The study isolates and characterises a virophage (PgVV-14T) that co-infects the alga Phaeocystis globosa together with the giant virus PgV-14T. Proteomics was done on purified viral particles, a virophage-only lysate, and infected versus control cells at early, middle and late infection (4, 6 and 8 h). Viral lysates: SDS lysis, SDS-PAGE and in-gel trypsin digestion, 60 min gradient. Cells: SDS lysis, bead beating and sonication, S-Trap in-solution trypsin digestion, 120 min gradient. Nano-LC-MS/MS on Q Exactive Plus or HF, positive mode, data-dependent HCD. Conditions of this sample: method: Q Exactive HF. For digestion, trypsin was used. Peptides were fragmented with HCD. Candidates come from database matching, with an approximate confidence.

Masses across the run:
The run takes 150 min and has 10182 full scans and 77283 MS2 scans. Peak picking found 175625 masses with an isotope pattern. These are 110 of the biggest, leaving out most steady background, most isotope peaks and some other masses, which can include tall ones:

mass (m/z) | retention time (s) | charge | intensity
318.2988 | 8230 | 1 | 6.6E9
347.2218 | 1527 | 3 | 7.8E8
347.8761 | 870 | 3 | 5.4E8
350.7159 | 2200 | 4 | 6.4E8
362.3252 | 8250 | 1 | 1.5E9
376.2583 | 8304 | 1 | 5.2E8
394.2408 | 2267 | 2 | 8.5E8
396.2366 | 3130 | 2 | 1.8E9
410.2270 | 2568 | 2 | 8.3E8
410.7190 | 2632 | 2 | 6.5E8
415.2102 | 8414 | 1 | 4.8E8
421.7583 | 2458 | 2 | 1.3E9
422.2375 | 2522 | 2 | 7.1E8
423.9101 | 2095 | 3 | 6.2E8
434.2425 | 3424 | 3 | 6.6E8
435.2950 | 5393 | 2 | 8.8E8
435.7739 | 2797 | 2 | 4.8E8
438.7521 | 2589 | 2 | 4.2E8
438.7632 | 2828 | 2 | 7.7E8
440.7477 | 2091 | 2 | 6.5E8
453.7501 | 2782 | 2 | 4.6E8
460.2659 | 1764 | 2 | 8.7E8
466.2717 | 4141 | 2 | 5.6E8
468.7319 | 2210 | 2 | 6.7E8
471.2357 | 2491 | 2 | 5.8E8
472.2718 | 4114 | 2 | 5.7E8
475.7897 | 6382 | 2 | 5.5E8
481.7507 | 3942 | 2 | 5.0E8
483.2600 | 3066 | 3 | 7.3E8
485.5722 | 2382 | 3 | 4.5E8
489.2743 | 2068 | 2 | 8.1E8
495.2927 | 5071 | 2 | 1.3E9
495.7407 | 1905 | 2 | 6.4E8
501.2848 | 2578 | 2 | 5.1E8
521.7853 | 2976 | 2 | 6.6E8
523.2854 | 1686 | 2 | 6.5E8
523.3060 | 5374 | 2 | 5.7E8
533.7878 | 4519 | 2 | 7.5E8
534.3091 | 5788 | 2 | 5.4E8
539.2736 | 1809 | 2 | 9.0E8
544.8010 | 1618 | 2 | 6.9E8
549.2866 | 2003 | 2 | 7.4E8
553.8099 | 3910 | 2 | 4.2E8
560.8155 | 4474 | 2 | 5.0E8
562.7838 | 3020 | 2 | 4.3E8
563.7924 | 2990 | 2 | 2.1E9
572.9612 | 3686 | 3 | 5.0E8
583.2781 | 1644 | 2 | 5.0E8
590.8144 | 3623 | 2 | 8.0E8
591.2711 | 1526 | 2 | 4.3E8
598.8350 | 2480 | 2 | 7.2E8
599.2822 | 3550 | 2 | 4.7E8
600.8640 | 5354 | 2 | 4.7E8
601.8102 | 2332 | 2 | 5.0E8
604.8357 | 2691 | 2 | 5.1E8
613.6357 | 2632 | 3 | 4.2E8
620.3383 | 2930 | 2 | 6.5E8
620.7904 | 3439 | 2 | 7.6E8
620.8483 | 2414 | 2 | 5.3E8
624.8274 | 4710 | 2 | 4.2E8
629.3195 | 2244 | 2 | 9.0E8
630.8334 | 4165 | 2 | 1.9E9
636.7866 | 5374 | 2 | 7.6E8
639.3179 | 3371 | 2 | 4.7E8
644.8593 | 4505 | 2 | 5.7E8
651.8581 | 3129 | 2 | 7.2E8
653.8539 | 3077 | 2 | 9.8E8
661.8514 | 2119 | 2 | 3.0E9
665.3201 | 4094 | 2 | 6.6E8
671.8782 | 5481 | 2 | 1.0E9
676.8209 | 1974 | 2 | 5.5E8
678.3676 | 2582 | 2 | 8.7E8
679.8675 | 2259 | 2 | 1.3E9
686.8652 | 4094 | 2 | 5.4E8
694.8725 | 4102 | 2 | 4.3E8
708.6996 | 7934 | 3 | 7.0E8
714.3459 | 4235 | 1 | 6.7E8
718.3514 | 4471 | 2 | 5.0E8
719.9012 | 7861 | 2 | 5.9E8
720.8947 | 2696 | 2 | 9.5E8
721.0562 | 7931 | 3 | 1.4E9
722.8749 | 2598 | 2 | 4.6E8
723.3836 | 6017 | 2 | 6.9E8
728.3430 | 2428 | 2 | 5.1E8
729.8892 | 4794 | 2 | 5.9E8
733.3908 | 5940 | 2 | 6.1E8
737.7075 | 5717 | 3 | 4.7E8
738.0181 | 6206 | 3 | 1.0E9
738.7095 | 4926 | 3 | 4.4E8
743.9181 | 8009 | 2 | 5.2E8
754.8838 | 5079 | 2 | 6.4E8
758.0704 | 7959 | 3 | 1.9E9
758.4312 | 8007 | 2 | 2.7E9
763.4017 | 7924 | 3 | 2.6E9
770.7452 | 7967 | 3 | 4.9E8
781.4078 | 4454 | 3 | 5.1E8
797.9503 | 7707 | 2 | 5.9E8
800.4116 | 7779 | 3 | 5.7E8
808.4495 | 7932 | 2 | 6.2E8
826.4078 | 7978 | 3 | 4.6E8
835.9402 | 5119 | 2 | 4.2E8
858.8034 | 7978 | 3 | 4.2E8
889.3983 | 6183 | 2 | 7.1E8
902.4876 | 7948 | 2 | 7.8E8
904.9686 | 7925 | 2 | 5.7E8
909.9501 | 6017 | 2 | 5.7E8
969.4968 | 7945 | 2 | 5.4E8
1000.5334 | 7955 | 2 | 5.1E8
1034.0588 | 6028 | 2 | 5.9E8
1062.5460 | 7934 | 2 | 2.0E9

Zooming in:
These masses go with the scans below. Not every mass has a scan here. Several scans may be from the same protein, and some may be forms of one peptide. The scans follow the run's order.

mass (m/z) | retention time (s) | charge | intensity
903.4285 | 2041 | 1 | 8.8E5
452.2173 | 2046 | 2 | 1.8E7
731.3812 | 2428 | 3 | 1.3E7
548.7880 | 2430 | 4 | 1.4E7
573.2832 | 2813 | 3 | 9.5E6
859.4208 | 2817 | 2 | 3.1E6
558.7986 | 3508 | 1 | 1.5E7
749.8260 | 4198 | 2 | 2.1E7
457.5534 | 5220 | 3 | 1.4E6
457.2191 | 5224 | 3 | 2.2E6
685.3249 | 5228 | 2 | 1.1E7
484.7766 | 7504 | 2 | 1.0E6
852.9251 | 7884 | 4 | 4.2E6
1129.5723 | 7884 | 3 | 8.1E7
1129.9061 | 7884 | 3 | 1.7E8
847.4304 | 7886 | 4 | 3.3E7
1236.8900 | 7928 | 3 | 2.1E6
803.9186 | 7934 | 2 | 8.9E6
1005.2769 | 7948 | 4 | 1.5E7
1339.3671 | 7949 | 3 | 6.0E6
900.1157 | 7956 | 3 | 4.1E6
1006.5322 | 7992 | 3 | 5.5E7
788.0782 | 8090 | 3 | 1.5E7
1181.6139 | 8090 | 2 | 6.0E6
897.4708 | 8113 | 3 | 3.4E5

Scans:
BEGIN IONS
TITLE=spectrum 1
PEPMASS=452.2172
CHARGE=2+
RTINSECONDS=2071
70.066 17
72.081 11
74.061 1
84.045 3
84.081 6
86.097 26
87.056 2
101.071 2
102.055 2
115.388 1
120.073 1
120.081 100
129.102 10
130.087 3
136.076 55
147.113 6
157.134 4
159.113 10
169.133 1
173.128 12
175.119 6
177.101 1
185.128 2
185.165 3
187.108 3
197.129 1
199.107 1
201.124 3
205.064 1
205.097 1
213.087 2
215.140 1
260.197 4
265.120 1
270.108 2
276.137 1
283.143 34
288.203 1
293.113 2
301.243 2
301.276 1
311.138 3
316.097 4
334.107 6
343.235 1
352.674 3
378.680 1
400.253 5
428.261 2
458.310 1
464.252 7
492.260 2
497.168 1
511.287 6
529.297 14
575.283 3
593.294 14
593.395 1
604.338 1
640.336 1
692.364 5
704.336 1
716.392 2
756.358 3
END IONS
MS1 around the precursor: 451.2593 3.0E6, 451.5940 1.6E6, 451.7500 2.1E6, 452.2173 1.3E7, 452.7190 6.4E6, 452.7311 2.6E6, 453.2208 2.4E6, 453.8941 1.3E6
Assignments: 84.045 (imm(E-H2O)) | 84.081 (imm(K-NH3)) | 86.097 (imm(L/I)) | 102.055 (imm(E)) | 120.081 (imm(F)) | 129.102 (y1-H2O) | 130.087 (y1-NH3) | 136.076 (imm(Y)) | 147.113 (y1) | 205.064 (internal GM(+15.99)) | 260.197 (y2) | 283.143 (a2) | 293.113 (internal YE) | 311.138 (b2) | 316.097 (internal EGM(+15.99)-H2O) | 334.107 (internal EGM(+15.99)) | 343.235 (y3-CH4SO) | 378.680 (y6^2) | 400.253 (y4-CH4SO) | 464.252 (y4) | 497.168 (internal YEGM(+15.99)) | 529.297 (y5-CH4SO) | 575.283 (y5-H2O) | 593.294 (y5) | 692.364 (y6-CH4SO) | 756.358 (y6)
Suggested sequence: FYEGM(+15.99)LK (prob. 98%)
From: CobN/magnesium chelatase domain-containing protein (PANT1444_LOCUS16358, A0A7S0F2E2, Phaeocystis antarctica)

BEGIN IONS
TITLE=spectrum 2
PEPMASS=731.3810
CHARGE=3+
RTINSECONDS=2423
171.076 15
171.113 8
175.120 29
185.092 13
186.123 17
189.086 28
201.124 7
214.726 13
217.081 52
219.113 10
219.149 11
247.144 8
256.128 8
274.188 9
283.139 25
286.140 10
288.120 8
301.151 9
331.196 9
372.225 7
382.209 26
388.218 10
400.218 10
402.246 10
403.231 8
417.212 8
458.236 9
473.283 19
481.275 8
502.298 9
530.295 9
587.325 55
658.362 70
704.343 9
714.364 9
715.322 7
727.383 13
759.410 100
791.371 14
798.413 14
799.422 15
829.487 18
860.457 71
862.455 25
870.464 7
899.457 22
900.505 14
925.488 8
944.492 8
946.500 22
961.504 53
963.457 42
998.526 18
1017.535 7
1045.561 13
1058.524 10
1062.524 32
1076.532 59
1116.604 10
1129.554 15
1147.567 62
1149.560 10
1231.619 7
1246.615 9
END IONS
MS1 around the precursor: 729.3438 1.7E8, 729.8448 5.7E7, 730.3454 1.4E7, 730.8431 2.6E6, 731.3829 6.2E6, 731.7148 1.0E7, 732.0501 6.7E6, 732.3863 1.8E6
Assignments: 171.113 (internal VA) | 175.120 (y1) | 186.123 (internal GK) | 189.086 (a2) | 217.081 (b2) | 219.113 (internal AF) | 219.149 (internal FV-CO) | 247.144 (internal FV) | 274.188 (y2) | 286.140 (internal VAD) | 288.120 (internal ADT) | 301.151 (internal DGK) | 400.218 (b8^2) | 402.246 (y3) | 417.212 (internal PTAF) | 473.283 (y4) | 502.298 (a5) | 530.295 (b5) | 587.325 (y5) | 658.362 (y6) | 759.410 (y7) | 799.422 (b8) | 860.457 (y8) | 946.500 (b9) | 961.504 (y9) | 1045.561 (b10) | 1058.524 (y10-H2O) | 1076.532 (y10) | 1116.604 (b11) | 1129.554 (y11-H2O) | 1147.567 (y11) | 1231.619 (b12)
Suggested sequence: TDGKKPTAFVADTTTANAQVR (prob. 99%)
From: CobN/magnesium chelatase domain-containing protein (PANT1444_LOCUS16358, A0A7S0F2E2, Phaeocystis antarctica)

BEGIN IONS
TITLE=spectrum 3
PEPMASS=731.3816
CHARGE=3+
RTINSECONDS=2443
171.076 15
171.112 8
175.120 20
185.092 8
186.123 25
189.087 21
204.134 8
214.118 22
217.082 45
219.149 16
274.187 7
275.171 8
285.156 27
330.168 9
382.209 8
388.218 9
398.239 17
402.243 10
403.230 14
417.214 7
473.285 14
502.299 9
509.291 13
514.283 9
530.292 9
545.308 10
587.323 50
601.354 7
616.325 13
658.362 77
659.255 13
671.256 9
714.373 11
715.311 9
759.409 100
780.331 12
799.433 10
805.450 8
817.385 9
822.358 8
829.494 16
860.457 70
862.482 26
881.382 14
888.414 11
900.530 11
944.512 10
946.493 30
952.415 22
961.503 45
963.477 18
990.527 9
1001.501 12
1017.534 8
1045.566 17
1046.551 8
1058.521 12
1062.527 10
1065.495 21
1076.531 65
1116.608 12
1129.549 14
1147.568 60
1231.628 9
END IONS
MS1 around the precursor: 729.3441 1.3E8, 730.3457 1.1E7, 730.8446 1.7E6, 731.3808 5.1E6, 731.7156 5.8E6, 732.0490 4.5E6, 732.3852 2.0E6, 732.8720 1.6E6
Same precursor as scan 2 and at about the same time. The peaks in common include scan 2's y4, y5, y6, y7, y8, y9, y10 and y11.
Assignments: 171.112 (internal VA) | 175.120 (y1) | 186.123 (internal GK) | 189.087 (a2) | 217.082 (b2) | 274.187 (y2) | 398.239 (internal KPTA) | 402.243 (y3) | 417.214 (internal PTAF) | 473.285 (y4) | 502.299 (a5) | 514.283 (b10-H2O^2) | 530.292 (b5) | 587.323 (y5) | 616.325 (b12^2) | 658.362 (y6) | 759.409 (y7) | 799.433 (b8) | 860.457 (y8) | 946.493 (b9) | 961.503 (y9) | 1045.566 (b10) | 1058.521 (y10-H2O) | 1076.531 (y10) | 1116.608 (b11) | 1129.549 (y11-H2O) | 1147.568 (y11) | 1231.628 (b12)
Suggested sequence: TDGKKPTAFVADTTTANAQVR (prob. 99%)
From: CobN/magnesium chelatase domain-containing protein (PANT1444_LOCUS16358, A0A7S0F2E2, Phaeocystis antarctica)

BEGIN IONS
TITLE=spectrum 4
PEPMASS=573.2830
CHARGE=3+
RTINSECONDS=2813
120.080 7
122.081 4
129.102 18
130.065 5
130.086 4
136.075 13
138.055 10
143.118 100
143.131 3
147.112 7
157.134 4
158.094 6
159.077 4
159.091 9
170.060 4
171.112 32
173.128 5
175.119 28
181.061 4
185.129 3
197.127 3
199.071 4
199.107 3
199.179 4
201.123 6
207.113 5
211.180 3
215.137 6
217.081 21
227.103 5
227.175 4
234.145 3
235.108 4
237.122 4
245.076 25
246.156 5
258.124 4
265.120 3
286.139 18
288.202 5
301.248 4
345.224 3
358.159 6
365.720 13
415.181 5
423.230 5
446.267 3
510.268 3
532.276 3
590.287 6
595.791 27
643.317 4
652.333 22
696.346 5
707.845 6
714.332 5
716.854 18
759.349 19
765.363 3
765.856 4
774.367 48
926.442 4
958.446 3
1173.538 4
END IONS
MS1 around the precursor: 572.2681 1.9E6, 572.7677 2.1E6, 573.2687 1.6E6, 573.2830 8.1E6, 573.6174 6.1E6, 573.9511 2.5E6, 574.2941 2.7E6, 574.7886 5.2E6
Assignments: 143.118 (a2) | 158.094 (y1-NH3) | 171.112 (b2) | 173.128 (internal LS-CO) | 175.119 (y1) | 199.071 (internal SE-H2O) | 201.123 (internal LS) | 217.081 (internal SE) | 245.076 (internal DE) | 246.156 (y2) | 286.139 (b3) | 345.224 (y3) | 358.159 (internal LDE) | 365.720 (y6^2) | 415.181 (b4) | 423.230 (y7^2) | 446.267 (y4) | 595.791 (y10^2) | 652.333 (y11^2) | 707.845 (y12-H2O^2) | 716.854 (y12^2) | 765.363 (y13-H2O^2) | 765.856 (y13-NH3^2) | 774.367 (y13^2) | 1173.538 (y10-NH3)
Suggested sequence: GLDELSEEDRQTVAR (prob. 99%)
From: ATP synthase subunit beta, chloroplastic (atpB, R9ZU48, Phaeocystis globosa)

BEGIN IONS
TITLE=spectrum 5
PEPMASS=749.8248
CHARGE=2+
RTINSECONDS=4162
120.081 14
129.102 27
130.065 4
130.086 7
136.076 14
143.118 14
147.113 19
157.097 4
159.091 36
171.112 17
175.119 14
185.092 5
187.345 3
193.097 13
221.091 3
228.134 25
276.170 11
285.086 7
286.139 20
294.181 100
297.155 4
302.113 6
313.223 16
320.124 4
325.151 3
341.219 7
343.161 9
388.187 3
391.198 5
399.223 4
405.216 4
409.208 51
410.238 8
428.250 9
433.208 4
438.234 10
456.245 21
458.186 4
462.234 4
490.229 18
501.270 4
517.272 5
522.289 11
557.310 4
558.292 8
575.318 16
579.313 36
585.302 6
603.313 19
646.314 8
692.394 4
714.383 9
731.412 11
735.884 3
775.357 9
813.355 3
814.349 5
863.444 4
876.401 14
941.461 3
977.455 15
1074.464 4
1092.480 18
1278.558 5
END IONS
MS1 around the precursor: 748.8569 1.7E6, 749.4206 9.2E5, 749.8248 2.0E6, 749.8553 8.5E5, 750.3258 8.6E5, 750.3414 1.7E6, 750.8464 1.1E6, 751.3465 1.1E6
Assignments: no assignments
Suggested sequence: no confident match

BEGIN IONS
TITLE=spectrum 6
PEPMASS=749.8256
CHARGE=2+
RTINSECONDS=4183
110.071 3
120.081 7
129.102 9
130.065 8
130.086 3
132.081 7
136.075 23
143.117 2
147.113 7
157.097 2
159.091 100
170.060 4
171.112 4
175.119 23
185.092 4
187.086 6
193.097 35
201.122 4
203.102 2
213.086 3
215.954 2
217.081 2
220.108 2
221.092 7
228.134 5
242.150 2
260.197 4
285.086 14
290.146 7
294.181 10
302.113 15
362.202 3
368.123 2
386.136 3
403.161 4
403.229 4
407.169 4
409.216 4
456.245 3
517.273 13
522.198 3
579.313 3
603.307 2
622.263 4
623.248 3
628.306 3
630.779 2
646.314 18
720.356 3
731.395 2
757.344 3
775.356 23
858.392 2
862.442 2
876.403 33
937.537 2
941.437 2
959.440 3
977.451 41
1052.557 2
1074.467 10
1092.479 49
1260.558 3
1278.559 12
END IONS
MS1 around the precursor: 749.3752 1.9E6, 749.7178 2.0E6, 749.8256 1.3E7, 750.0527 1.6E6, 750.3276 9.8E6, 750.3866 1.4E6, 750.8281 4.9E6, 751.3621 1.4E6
Assignments: no assignments
Suggested sequence: none found

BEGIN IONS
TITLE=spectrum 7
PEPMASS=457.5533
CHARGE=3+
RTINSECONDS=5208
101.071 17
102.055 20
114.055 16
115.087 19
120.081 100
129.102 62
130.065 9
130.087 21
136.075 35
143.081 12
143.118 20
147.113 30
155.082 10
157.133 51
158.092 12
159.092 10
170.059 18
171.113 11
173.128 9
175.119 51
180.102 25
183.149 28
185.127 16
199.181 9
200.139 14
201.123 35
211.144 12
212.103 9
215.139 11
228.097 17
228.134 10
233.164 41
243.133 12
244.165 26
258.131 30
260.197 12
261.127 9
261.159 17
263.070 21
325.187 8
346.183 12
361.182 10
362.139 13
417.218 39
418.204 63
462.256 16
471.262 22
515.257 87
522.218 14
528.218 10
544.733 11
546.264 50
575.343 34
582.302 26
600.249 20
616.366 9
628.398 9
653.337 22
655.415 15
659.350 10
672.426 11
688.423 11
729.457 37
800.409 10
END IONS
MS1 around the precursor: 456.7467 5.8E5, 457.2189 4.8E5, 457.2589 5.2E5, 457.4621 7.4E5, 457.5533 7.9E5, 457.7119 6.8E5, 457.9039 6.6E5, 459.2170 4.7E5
Assignments: 102.055 (imm(E)) | 120.081 (imm(F)) | 158.092 (y1-NH3) | 175.119 (y1) | 263.070 (b2) | 346.183 (y3) | 362.139 (b3) | 417.218 (y4) | 546.264 (y5) | 659.350 (y6)
Suggested sequence: DM(+15.99)VTTFLEANGR with an M+1 precursor (prob. 99%)
From: CobN/magnesium chelatase domain-containing protein (PANT1444_LOCUS16358, A0A7S0F2E2, Phaeocystis antarctica)

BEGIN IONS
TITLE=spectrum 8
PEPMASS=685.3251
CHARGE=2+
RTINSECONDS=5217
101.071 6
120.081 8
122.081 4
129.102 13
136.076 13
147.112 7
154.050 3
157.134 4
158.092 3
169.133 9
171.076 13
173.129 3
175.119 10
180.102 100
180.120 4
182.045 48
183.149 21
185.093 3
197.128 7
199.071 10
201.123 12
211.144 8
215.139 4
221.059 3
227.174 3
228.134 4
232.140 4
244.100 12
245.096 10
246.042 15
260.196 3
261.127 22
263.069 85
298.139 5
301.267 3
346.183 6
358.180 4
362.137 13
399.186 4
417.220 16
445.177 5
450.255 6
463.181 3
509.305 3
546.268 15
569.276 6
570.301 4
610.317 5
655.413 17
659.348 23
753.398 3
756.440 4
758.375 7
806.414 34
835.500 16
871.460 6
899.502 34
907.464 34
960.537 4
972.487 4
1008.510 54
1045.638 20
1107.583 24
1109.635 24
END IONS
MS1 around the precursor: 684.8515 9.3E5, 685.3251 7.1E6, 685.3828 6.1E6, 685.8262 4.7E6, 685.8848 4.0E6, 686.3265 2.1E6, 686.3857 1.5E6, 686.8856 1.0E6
Assignments: 120.081 (imm(F)) | 158.092 (y1-NH3) | 175.119 (y1) | 199.071 (b2-CH4SO) | 232.140 (y2) | 263.069 (b2) | 298.139 (b3-CH4SO) | 346.183 (y3) | 362.137 (b3) | 399.186 (b4-CH4SO) | 417.220 (y4) | 445.177 (b4-H2O) | 463.181 (b4) | 546.268 (y5) | 659.348 (y6) | 806.414 (y7) | 907.464 (y8) | 1008.510 (y9) | 1107.583 (y10)
Suggested sequence: DM(+15.99)VTTFLEANGR (prob. 99%)
From: CobN/magnesium chelatase domain-containing protein (PANT1444_LOCUS16358, A0A7S0F2E2, Phaeocystis antarctica)

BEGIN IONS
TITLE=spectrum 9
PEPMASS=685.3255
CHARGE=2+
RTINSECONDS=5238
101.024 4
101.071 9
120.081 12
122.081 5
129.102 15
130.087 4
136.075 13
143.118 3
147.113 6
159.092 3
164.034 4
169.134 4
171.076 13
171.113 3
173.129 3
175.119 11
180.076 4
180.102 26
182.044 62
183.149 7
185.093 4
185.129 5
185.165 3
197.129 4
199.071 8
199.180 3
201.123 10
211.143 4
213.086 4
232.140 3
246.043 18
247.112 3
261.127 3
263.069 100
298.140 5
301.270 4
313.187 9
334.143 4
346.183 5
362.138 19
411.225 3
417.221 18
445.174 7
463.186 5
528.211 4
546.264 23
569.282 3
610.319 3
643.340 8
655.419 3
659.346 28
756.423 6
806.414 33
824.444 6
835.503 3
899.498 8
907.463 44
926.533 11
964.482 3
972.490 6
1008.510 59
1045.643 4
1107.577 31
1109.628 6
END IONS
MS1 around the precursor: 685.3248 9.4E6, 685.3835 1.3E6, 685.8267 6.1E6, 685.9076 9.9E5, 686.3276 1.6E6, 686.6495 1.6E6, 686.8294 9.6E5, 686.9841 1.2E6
Same precursor as scan 8 and at about the same time. Shared peaks include scan 8's y3, y4, y5, y6, y7, y8, y9 and y10.
Assignments: 120.081 (imm(F)) | 173.129 (internal VT-CO) | 175.119 (y1) | 199.071 (b2-CH4SO) | 201.123 (internal VT) | 232.140 (y2) | 247.112 (internal M(+15.99)V) | 263.069 (b2) | 298.140 (b3-CH4SO) | 334.143 (a3) | 346.183 (y3) | 362.138 (b3) | 417.221 (y4) | 445.174 (b4-H2O) | 463.186 (b4) | 546.264 (y5) | 659.346 (y6) | 806.414 (y7) | 907.463 (y8) | 1008.510 (y9) | 1107.577 (y10)
Suggested sequence: DM(+15.99)VTTFLEANGR (prob. 99%)
From: CobN/magnesium chelatase domain-containing protein (PANT1444_LOCUS16358, A0A7S0F2E2, Phaeocystis antarctica)

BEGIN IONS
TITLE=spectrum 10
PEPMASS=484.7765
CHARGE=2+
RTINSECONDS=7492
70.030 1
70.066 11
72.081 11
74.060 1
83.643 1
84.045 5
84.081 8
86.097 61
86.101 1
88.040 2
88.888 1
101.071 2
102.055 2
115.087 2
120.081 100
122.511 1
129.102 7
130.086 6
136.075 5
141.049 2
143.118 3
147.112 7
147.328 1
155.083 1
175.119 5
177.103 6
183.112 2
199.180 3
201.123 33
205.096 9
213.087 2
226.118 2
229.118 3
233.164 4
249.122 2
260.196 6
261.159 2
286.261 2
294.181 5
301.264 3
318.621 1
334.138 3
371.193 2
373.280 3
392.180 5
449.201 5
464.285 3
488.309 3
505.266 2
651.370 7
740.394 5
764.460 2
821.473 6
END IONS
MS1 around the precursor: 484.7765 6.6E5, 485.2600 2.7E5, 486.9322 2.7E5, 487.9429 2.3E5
Assignments: 84.081 (imm(K-NH3)) | 86.097 (imm(L/I)) | 88.040 (imm(D)) | 120.081 (imm(F)) | 129.102 (y1-H2O) | 130.086 (y1-NH3) | 136.075 (imm(Y)) | 147.112 (y1) | 177.103 (a2) | 201.123 (internal DI-CO) | 205.096 (b2) | 229.118 (internal DI) | 260.196 (y2) | 373.280 (y3) | 392.180 (internal LYD) | 449.201 (internal GLYD) | 488.309 (y4) | 505.266 (internal LYDI) | 651.370 (y5) | 764.460 (y6) | 821.473 (y7)
Suggested sequence: FGLYDILK (prob. 99%)
From: Uncharacterized protein (PANT1444_LOCUS6264, A0A7S0ECQ1, Phaeocystis antarctica)

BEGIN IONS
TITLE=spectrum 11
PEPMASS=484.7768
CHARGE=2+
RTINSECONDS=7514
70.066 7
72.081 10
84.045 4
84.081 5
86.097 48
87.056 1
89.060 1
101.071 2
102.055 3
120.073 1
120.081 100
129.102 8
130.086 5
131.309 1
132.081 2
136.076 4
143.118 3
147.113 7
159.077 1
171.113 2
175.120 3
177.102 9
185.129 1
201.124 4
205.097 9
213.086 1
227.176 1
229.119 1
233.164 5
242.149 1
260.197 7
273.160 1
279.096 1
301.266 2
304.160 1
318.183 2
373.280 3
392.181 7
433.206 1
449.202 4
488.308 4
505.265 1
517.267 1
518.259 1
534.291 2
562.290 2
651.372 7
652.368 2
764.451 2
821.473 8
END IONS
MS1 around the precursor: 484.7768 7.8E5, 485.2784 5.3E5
Same precursor as scan 10 and at about the same time. Recurring here: that scan's b2, y1, y2, y3, y4, y5, y6 and y7.
Assignments: 84.081 (imm(K-NH3)) | 86.097 (imm(L/I)) | 120.081 (imm(F)) | 129.102 (y1-H2O) | 130.086 (y1-NH3) | 136.076 (imm(Y)) | 143.118 (internal GL-CO) | 147.113 (y1) | 171.113 (internal GL) | 177.102 (a2) | 201.124 (internal DI-CO) | 205.097 (b2) | 227.176 (internal IL) | 229.119 (internal DI) | 260.197 (y2) | 279.096 (internal YD) | 318.183 (b3) | 373.280 (y3) | 392.181 (internal LYD) | 449.202 (internal GLYD) | 488.308 (y4) | 505.265 (internal LYDI) | 651.372 (y5) | 764.451 (y6) | 821.473 (y7)
Suggested sequence: FGLYDILK (prob. 99%)
From: Uncharacterized protein (PANT1444_LOCUS6264, A0A7S0ECQ1, Phaeocystis antarctica)

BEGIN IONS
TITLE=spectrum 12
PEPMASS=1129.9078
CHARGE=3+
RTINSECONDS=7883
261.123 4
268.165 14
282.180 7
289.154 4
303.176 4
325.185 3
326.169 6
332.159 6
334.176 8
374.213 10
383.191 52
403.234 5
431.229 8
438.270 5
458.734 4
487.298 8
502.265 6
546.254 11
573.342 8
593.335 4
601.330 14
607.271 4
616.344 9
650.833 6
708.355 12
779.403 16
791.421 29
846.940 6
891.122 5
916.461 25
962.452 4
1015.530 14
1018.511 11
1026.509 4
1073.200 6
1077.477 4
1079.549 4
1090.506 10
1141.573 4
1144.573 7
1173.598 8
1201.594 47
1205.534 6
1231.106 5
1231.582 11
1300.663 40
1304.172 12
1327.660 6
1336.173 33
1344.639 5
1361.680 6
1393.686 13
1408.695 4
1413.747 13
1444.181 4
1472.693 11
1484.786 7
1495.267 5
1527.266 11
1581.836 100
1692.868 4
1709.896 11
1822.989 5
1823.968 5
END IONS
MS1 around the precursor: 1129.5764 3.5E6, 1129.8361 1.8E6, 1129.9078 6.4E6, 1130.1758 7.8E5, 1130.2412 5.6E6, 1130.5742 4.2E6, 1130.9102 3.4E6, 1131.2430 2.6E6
Assignments: 261.123 (internal YP) | 268.165 (internal PAV) | 282.180 (internal PAI) | 303.176 (y2) | 326.169 (internal DPL) | 332.159 (internal YPA) | 334.176 (b3) | 374.213 (y3) | 383.191 (internal PAVD) | 403.234 (a4) | 431.229 (b4) | 438.270 (internal PAIVG) | 458.734 (y7^2) | 487.298 (y4) | 502.265 (b5) | 573.342 (a6) | 601.330 (b6) | 616.344 (y5) | 650.833 (y11^2) | 779.403 (y6) | 791.421 (y14^2) | 846.940 (y15-NH3^2) | 916.461 (y7) | 1015.530 (y8) | 1018.511 (y28^3) | 1079.549 (y19^2) | 1144.573 (y9) | 1173.598 (y21^2) | 1201.594 (y10) | 1231.106 (y22^2) | 1300.663 (y11) | 1304.172 (y24-CH4SO^2) | 1327.660 (y24-NH3^2) | 1336.173 (y24^2) | 1361.680 (y25-CH4SO^2) | 1393.686 (y25^2) | 1413.747 (y12) | 1484.786 (y13) | 1495.267 (y28-CH4SO^2) | 1527.266 (y28^2) | 1581.836 (y14) | 1692.868 (y15-NH3) | 1709.896 (y15) | 1822.989 (y16)
Suggested sequence: GIYPAVDPLDSTSTM(+15.99)LQPAIVGEVHYEIAQR with an M+1 precursor (prob. 99%)
From: ATP synthase subunit beta, chloroplastic (atpB, R9ZU48, Phaeocystis globosa)

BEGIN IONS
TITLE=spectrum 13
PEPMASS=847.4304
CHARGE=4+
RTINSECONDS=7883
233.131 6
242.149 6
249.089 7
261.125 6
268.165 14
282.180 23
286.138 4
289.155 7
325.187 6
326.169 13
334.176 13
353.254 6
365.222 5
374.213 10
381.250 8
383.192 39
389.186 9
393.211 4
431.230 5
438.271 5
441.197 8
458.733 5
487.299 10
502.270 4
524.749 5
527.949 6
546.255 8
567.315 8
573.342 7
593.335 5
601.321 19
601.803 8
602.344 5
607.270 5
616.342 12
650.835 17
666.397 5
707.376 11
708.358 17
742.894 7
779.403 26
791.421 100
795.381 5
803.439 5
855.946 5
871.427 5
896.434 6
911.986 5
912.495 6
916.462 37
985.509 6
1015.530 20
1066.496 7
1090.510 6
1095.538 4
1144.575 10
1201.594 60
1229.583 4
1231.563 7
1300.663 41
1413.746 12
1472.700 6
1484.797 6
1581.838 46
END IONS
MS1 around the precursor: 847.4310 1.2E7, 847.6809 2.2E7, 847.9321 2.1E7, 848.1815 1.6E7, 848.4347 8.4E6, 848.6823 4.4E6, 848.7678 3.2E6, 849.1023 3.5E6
Assignments: 242.149 (internal LQ) | 249.089 (internal TM(+15.99)) | 261.125 (internal YP) | 268.165 (internal PAV) | 282.180 (internal PAI) | 286.138 (internal AVD) | 326.169 (internal DPL) | 334.176 (b3) | 374.213 (y3) | 381.250 (internal PAIV) | 383.192 (internal PAVD) | 389.186 (internal M(+15.99)LQ) | 431.230 (b4) | 438.271 (internal PAIVG) | 441.197 (internal DPLD) | 458.733 (y7^2) | 487.299 (y4) | 502.270 (b5) | 527.949 (y14^3) | 567.315 (internal PAIVGE) | 616.342 (y5) | 650.835 (y11^2) | 707.376 (y12^2) | 742.894 (y13^2) | 779.403 (y6) | 791.421 (y14^2) | 911.986 (y16^2) | 912.495 (y16^2+i) | 916.462 (y7) | 985.509 (y17^2) | 1015.530 (y8) | 1144.575 (y9) | 1201.594 (y10) | 1300.663 (y11) | 1413.746 (y12) | 1484.797 (y13) | 1581.838 (y14)
Suggested sequence: GIYPAVDPLDSTSTM(+15.99)LQPAIVGEVHYEIAQR (prob. 99%)
From: ATP synthase subunit beta, chloroplastic (atpB, R9ZU48, Phaeocystis globosa)

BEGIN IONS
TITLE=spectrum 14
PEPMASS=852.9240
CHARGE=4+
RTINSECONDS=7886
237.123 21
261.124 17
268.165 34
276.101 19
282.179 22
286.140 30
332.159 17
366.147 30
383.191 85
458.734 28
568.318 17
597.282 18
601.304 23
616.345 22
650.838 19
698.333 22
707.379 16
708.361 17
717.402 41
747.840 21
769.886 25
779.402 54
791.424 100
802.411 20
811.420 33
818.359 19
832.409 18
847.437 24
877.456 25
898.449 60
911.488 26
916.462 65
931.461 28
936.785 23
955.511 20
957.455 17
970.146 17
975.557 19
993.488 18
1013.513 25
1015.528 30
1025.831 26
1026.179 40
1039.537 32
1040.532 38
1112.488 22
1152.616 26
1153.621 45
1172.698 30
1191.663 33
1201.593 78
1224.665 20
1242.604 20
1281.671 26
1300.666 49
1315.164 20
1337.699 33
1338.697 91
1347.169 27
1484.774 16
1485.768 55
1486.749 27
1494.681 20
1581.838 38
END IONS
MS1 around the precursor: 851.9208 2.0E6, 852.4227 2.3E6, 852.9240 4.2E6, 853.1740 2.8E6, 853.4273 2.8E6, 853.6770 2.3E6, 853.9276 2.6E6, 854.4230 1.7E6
Assignments: 268.165 (internal PAV) | 282.179 (internal PAI) | 286.140 (internal AVD) | 332.159 (internal YPA) | 383.191 (internal PAVD) | 458.734 (y7^2) | 601.304 (y10^2) | 616.345 (y5) | 650.838 (y11^2) | 707.379 (y12^2) | 779.402 (y6) | 791.424 (y14^2) | 898.449 (y24^3) | 916.462 (y7) | 936.785 (y25^3) | 993.488 (y27^3) | 1015.528 (y8) | 1025.831 (y28^3) | 1201.593 (y10) | 1300.666 (y11) | 1315.164 (y24-CH4SO^2) | 1347.169 (y24^2) | 1484.774 (y13) | 1581.838 (y14)
Suggested sequence: GIYPAVDPLDSTSTM(+15.99)LQPAIVGEVHYEIAQR plus a sodium ion in place of a proton (+21.982 Da), site not determined (prob. 35%)
From: ATP synthase subunit beta, chloroplastic (atpB, R9ZU48, Phaeocystis globosa), if the peptide is right

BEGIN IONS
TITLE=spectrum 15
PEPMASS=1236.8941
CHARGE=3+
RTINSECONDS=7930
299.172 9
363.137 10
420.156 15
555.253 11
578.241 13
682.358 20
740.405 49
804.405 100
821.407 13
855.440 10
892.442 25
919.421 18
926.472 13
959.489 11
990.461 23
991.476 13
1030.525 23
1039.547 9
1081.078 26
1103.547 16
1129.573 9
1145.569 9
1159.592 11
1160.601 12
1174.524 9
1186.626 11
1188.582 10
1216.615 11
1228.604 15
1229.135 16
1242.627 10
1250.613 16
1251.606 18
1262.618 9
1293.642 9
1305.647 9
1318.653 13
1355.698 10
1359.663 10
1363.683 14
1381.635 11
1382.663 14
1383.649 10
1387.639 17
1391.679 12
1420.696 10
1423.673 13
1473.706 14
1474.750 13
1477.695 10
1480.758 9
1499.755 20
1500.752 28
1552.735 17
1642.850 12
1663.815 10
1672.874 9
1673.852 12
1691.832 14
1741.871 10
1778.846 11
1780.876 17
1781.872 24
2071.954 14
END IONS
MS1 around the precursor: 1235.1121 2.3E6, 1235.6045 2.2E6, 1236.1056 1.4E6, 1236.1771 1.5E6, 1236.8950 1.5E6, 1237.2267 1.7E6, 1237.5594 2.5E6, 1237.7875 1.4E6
Assignments: 299.172 (internal AGAV) | 363.137 (b3) | 420.156 (b4) | 682.358 (y11^2) | 740.405 (y6-CH4SO) | 804.405 (y6) | 919.421 (y7) | 926.472 (y8-CH4SO) | 990.461 (y8) | 1103.547 (y9) | 1186.626 (y10-CH4SO) | 1250.613 (y10) | 1251.606 (y10+i) | 1363.683 (y11) | 1663.815 (y14) | 1778.846 (y15)
Suggested sequence: NTM(+15.99)GWSATAGAVDNFVYEDANDIFIADPEM(+15.99)QKR (prob. 35%)
From: CobN/magnesium chelatase domain-containing protein (PANT1444_LOCUS16358, A0A7S0F2E2, Phaeocystis antarctica), if the peptide is right

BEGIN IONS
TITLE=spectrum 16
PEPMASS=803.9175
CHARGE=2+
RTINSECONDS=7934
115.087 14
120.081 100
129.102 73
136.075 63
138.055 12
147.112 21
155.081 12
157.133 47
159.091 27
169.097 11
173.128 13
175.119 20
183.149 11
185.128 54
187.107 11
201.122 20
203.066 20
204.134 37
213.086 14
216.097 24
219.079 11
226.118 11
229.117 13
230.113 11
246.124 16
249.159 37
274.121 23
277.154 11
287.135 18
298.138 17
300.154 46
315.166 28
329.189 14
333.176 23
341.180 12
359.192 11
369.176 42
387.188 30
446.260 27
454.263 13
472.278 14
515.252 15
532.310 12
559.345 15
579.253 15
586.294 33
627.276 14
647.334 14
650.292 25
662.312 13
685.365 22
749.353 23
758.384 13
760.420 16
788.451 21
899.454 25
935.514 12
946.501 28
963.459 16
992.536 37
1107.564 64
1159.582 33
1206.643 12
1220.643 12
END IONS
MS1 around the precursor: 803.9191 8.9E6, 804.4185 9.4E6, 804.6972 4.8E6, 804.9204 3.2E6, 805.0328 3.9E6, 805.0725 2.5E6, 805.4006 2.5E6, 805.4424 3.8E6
Assignments: 120.081 (imm(F)) | 129.102 (y1-H2O) | 147.112 (y1) | 157.133 (a2) | 173.128 (internal SI-CO) | 185.128 (b2) | 187.107 (y2-NH3) | 201.122 (internal SI) | 203.066 (internal DS) | 204.134 (y2) | 229.117 (internal ID) | 230.113 (internal TQ) | 300.154 (b3) | 315.166 (y3-H2O) | 333.176 (y3) | 359.192 (a4) | 369.176 (b4-H2O) | 387.188 (b4) | 446.260 (y4) | 559.345 (y5) | 788.451 (y7) | 935.514 (y8) | 992.536 (y9) | 1107.564 (y10) | 1220.643 (y11)
Suggested sequence: LADSIDGFTQLLEGK (prob. 99%)
From: ATP synthase subunit beta, chloroplastic (atpB, R9ZU48, Phaeocystis globosa)

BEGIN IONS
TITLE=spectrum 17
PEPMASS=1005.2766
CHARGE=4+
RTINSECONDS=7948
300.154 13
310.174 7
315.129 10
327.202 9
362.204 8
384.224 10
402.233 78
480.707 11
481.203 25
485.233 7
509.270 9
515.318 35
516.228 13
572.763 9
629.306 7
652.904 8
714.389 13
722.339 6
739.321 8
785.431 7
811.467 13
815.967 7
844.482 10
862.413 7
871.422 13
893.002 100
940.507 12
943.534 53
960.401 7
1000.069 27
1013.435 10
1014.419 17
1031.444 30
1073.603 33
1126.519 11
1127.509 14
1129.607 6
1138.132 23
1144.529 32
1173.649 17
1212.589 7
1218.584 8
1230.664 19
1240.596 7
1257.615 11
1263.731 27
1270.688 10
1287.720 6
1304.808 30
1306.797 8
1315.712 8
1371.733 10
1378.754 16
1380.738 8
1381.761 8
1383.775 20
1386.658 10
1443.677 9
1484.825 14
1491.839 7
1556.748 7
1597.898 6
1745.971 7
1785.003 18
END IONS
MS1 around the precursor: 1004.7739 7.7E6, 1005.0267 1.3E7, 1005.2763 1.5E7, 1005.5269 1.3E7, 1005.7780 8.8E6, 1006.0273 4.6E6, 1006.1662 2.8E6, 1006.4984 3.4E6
Assignments: 300.154 (internal LEG) | 310.174 (b3-NH3) | 327.202 (b3) | 362.204 (internal FIT) | 384.224 (y4-H2O) | 402.233 (y4) | 481.203 (internal PGPGGD) | 515.318 (y5) | 652.904 (y12^2) | 739.321 (b7-NH3) | 815.967 (y16^2) | 844.482 (y17^2) | 893.002 (y18^2) | 943.534 (y19^2) | 960.401 (b9) | 1000.069 (y20^2) | 1013.435 (b10-H2O) | 1014.419 (b10-NH3) | 1031.444 (b10) | 1073.603 (y21^2) | 1126.519 (b11-H2O) | 1127.509 (b11-NH3) | 1144.529 (b11) | 1240.596 (b12-NH3) | 1257.615 (b12) | 1304.808 (y12) | 1371.733 (y27-NH3^2) | 1386.658 (b13) | 1443.677 (b14) | 1484.825 (y29-NH3^2) | 1556.748 (b15) | 1785.003 (y18)
Suggested sequence: QVVADNEM(+15.99)GALLEGLDAKFITPGPGGDPIRNPLVLPTGK with an M+2 precursor (prob. 90%)
From: CobN/magnesium chelatase domain-containing protein (PANT1444_LOCUS16358, A0A7S0F2E2, Phaeocystis antarctica)

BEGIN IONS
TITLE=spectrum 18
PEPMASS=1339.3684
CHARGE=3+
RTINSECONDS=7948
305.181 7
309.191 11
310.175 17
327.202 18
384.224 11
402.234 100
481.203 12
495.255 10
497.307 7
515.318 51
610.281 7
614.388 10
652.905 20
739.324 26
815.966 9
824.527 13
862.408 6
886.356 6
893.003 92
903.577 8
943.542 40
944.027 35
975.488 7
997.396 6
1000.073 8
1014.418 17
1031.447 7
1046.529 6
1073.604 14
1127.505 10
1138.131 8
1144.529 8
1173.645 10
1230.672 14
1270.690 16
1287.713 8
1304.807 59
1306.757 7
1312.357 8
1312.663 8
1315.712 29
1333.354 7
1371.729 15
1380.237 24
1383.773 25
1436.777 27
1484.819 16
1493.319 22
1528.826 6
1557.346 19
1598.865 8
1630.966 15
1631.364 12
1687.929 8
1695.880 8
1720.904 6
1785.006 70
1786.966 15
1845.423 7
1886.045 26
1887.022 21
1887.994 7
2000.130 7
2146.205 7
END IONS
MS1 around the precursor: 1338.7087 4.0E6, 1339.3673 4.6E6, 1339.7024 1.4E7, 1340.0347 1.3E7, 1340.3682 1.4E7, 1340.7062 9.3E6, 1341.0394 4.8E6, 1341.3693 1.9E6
Assignments: 305.181 (y3) | 309.191 (b3-H2O) | 310.175 (b3-NH3) | 327.202 (b3) | 384.224 (y4-H2O) | 402.234 (y4) | 481.203 (internal PGPGGD) | 495.255 (b5-H2O) | 497.307 (y5-H2O) | 515.318 (y5) | 610.281 (b6-NH3) | 614.388 (y6) | 652.905 (y12^2) | 739.324 (b7-NH3) | 815.966 (y16^2) | 824.527 (y8) | 886.356 (b8-NH3) | 893.003 (y18^2) | 943.542 (y19^2) | 1000.073 (y20^2) | 1014.418 (b10-NH3) | 1031.447 (b10) | 1073.604 (y21^2) | 1127.505 (b11-NH3) | 1144.529 (b11) | 1230.672 (y24^2) | 1304.807 (y12) | 1315.712 (y26^2) | 1333.354 (parent-H2O^3) | 1371.729 (y27-NH3^2) | 1380.237 (y27^2) | 1436.777 (y28^2) | 1484.819 (y29-NH3^2) | 1493.319 (y29^2) | 1557.346 (y31^2) | 1687.929 (y17) | 1785.006 (y18) | 1886.045 (y19) | 2146.205 (y21)
Suggested sequence: QVVADNEM(+15.99)GALLEGLDAKFITPGPGGDPIRNPLVLPTGK (prob. 90%)
From: CobN/magnesium chelatase domain-containing protein (PANT1444_LOCUS16358, A0A7S0F2E2, Phaeocystis antarctica)

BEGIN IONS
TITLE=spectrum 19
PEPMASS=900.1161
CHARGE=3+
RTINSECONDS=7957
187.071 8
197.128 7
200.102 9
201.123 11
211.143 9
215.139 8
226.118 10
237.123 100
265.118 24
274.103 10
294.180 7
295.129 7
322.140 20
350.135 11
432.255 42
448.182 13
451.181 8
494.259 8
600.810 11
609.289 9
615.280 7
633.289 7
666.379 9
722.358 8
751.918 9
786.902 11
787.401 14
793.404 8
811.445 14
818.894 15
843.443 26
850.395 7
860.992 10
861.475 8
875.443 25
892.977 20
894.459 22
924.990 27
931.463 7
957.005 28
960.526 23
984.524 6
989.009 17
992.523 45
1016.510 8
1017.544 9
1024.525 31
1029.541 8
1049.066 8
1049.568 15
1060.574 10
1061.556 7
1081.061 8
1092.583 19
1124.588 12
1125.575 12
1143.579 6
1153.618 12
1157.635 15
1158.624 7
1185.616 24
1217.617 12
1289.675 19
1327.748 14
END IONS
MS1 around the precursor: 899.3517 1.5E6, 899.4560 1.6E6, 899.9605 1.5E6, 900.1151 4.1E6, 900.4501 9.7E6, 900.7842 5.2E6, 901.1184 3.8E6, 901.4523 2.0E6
Assignments: 237.123 (a2) | 265.118 (b2) | 274.103 (internal GES) | 322.140 (b3) | 350.135 (internal YGE) | 432.255 (y4) | 451.181 (b4) | 633.289 (b6-H2O) | 818.894 (y14^2) | 850.395 (b8) | 875.443 (y15^2) | 924.990 (y16^2) | 931.463 (b9-H2O) | 989.009 (y17^2) | 1024.525 (y18^2) | 1081.061 (y19^2) | 1124.588 (y20^2) | 1217.617 (y22^2)
Suggested sequence: TYGESLAQVLWMVGIRPMPDSLGR plus a sodium ion in place of a proton (+21.982 Da), site not determined (prob. 40%)
From: CobN/magnesium chelatase domain-containing protein (PANT1444_LOCUS16358, A0A7S0F2E2, Phaeocystis antarctica), if the peptide is right

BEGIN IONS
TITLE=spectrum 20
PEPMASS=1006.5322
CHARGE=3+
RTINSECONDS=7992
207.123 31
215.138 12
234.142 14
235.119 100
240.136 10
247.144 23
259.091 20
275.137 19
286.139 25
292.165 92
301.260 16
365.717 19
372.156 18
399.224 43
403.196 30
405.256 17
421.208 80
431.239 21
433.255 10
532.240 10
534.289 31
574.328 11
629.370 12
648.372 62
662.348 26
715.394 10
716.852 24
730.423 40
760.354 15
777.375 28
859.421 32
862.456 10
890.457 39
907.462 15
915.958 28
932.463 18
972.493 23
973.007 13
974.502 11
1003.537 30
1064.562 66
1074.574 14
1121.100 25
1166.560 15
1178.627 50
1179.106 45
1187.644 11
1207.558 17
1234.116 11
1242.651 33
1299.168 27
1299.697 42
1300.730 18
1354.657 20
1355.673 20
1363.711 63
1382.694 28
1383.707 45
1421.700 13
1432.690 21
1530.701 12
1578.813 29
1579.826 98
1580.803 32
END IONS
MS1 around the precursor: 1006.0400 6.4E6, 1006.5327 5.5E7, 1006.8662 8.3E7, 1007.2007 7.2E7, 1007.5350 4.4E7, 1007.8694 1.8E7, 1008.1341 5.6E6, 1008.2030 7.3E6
Assignments: 259.091 (internal EE) | 275.137 (b2-NH3) | 286.139 (internal GLD) | 292.165 (b2) | 365.717 (y6^2) | 399.224 (internal LGLD) | 403.196 (b3-H2O) | 421.208 (b3) | 534.289 (b4) | 574.328 (y5) | 662.348 (b5) | 716.852 (y12^2) | 730.423 (y6) | 760.354 (b6-NH3) | 777.375 (b6) | 859.421 (y15^2) | 862.456 (a7) | 890.457 (b7) | 907.462 (y16-NH3^2) | 915.958 (y16^2) | 972.493 (y17^2) | 974.502 (y8) | 1003.537 (b8) | 1064.562 (y19^2) | 1074.574 (b9) | 1121.100 (y20^2) | 1178.627 (y21^2) | 1187.644 (b10) | 1234.116 (y22-NH3^2) | 1242.651 (y22^2) | 1299.168 (y23^2) | 1300.730 (b11) | 1363.711 (y24^2) | 1432.690 (y12) | 1530.701 (y13-NH3)
Suggested sequence: YKELQDIIAILGLDELSEEDRQTVAR (prob. 99%)
From: ATP synthase subunit beta, chloroplastic (atpB, R9ZU48, Phaeocystis globosa)

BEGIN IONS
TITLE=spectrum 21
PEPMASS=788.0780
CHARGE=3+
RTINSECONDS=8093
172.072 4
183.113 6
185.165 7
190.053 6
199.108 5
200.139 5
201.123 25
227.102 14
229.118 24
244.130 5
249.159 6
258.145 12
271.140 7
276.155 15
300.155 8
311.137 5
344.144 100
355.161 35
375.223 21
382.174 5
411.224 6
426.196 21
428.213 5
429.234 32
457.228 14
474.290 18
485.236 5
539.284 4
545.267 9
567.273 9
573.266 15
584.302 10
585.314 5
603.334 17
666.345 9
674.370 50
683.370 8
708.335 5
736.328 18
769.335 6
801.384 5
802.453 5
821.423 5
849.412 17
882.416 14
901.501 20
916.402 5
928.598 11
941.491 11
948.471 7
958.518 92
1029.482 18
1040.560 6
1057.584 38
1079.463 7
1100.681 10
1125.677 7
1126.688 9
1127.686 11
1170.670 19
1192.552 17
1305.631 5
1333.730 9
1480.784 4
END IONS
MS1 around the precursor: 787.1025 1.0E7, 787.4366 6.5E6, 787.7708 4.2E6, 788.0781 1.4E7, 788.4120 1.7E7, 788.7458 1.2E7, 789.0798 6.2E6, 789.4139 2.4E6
Assignments: 172.072 (internal GN) | 199.108 (internal PE-CO) | 201.123 (a2) | 227.102 (internal PE) | 229.118 (b2) | 258.145 (y2-H2O) | 271.140 (internal VGN) | 276.155 (y2) | 300.155 (internal AEV) | 311.137 (internal FY) | 344.144 (b3) | 355.161 (internal PEQ) | 375.223 (y3) | 382.174 (internal AFY) | 426.196 (internal PEQA) | 428.213 (internal NLAE) | 429.234 (a4) | 457.228 (b4) | 474.290 (y4) | 573.266 (internal PEQAF) | 603.334 (y5) | 674.370 (y6) | 736.328 (internal PEQAFY) | 882.416 (b8) | 901.501 (y8) | 941.491 (y9-NH3) | 958.518 (y9) | 1029.482 (b9) | 1040.560 (y10-NH3) | 1057.584 (y10) | 1170.670 (y11) | 1192.552 (b10) | 1305.631 (b11) | 1333.730 (y12)
Suggested sequence: LDDIPEQAFYLVGNLAEVVEK (prob. 99%)
From: ATP synthase subunit beta, chloroplastic (atpB, R9ZU48, Phaeocystis globosa)

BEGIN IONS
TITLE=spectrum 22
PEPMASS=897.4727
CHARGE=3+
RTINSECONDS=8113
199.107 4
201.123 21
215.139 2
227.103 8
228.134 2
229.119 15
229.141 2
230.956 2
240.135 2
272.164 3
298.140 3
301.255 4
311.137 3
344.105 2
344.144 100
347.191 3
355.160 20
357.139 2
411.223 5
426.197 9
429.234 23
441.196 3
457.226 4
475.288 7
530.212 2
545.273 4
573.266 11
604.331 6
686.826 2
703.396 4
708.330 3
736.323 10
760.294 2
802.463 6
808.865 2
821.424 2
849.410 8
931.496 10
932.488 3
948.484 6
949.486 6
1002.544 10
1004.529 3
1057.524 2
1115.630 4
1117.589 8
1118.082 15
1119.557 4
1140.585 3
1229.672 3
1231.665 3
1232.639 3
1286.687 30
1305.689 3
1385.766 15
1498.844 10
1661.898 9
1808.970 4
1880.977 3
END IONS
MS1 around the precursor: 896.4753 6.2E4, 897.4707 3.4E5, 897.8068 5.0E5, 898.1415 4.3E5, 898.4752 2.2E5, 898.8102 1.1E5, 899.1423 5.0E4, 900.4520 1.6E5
Relative to scan 21, this peptide measures about 328.18 Da heavier. The peaks in common include scan 21's b2, b3 and b4. Shifted by that mass: that scan's y2 to 604.331 (y5 here), y3 to 703.396 (y6 here), y4 to 802.463 (y7 here), y6 to 1002.544 (y9 here), y8 to 1229.672 (y11 here).
Assignments: 199.107 (internal PE-CO) | 201.123 (a2) | 227.103 (internal PE) | 228.134 (internal NL) | 229.119 (b2) | 229.141 (y4-H2O^2) | 311.137 (internal FY) | 344.144 (b3) | 347.191 (y3) | 355.160 (internal PEQ) | 426.197 (internal PEQA) | 429.234 (a4) | 441.196 (internal DDIP) | 457.226 (b4) | 475.288 (y4) | 573.266 (internal PEQAF) | 604.331 (y5) | 703.396 (y6) | 802.463 (y7) | 931.496 (y8) | 1002.544 (y9) | 1004.529 (y18^2) | 1115.630 (y10) | 1117.589 (y20^2) | 1118.082 (y20^2+i) | 1229.672 (y11) | 1286.687 (y12) | 1385.766 (y13) | 1498.844 (y14) | 1661.898 (y15) | 1808.970 (y16)
Suggested sequence: LDDIPEQAFYLVGNLAEVVEKAEK (prob. 99%)
From: ATP synthase subunit beta, chloroplastic (atpB, R9ZU48, Phaeocystis globosa)

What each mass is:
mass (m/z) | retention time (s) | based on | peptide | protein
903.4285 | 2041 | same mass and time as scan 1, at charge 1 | FYEGM(+15.99)LK | CobN/magnesium chelatase domain-containing protein (A0A7S0F2E2)
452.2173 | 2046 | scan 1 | FYEGM(+15.99)LK | CobN/magnesium chelatase domain-containing protein (A0A7S0F2E2)
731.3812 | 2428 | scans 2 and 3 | TDGKKPTAFVADTTTANAQVR | CobN/magnesium chelatase domain-containing protein (A0A7S0F2E2)
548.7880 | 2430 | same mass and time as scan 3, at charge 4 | TDGKKPTAFVADTTTANAQVR | CobN/magnesium chelatase domain-containing protein (A0A7S0F2E2)
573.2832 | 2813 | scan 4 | GLDELSEEDRQTVAR | atpB
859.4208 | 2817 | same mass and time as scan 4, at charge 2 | GLDELSEEDRQTVAR | atpB
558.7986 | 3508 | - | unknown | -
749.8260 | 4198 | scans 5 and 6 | unknown | -
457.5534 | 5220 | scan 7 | DM(+15.99)VTTFLEANGR with an M+1 precursor | CobN/magnesium chelatase domain-containing protein (A0A7S0F2E2)
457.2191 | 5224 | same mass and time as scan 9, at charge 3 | DM(+15.99)VTTFLEANGR | CobN/magnesium chelatase domain-containing protein (A0A7S0F2E2)
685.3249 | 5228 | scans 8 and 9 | DM(+15.99)VTTFLEANGR | CobN/magnesium chelatase domain-containing protein (A0A7S0F2E2)
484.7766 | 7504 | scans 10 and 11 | FGLYDILK | Uncharacterized protein (A0A7S0ECQ1)
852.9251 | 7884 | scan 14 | GIYPAVDPLDSTSTM(+15.99)LQPAIVGEVHYEIAQR, carrying a sodium ion in place of a proton (+21.982 Da) at an undetermined site (only a guess) | atpB, if the peptide is right
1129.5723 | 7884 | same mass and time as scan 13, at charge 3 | GIYPAVDPLDSTSTM(+15.99)LQPAIVGEVHYEIAQR | atpB
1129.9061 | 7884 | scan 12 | GIYPAVDPLDSTSTM(+15.99)LQPAIVGEVHYEIAQR with an M+1 precursor | atpB
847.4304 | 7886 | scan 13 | GIYPAVDPLDSTSTM(+15.99)LQPAIVGEVHYEIAQR | atpB
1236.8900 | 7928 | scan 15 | NTM(+15.99)GWSATAGAVDNFVYEDANDIFIADPEM(+15.99)QKR (only a guess) | CobN/magnesium chelatase domain-containing protein (A0A7S0F2E2), if the peptide is right
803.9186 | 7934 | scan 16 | LADSIDGFTQLLEGK | atpB
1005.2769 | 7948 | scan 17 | QVVADNEM(+15.99)GALLEGLDAKFITPGPGGDPIRNPLVLPTGK with an M+2 precursor | CobN/magnesium chelatase domain-containing protein (A0A7S0F2E2)
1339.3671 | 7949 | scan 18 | QVVADNEM(+15.99)GALLEGLDAKFITPGPGGDPIRNPLVLPTGK | CobN/magnesium chelatase domain-containing protein (A0A7S0F2E2)
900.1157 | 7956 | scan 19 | TYGESLAQVLWMVGIRPMPDSLGR, carrying a sodium ion in place of a proton (+21.982 Da) at an undetermined site (only a guess) | CobN/magnesium chelatase domain-containing protein (A0A7S0F2E2), if the peptide is right
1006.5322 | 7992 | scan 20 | YKELQDIIAILGLDELSEEDRQTVAR | atpB
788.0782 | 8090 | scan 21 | LDDIPEQAFYLVGNLAEVVEK | atpB
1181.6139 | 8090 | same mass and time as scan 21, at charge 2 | LDDIPEQAFYLVGNLAEVVEK | atpB
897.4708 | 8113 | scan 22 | LDDIPEQAFYLVGNLAEVVEKAEK | atpB

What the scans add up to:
- Scans 1, 2, 3, 7, 8, 9, 17 and 18: 4 peptides of CobN/magnesium chelatase domain-containing protein (PANT1444_LOCUS16358, A0A7S0F2E2, Phaeocystis antarctica). These scans cover residues 269-307, 560-580, 599-605 and 663-674 of its 691 residues. Scans 15 and 19 may belong here too.
- Scans 4, 12, 13, 16, 20, 21 and 22: 6 peptides of ATP synthase subunit beta, chloroplastic (atpB, R9ZU48, Phaeocystis globosa). These scans cover residues 343-373, 381-406 and 434-472 of its 474 residues. Scan 14 may belong here too.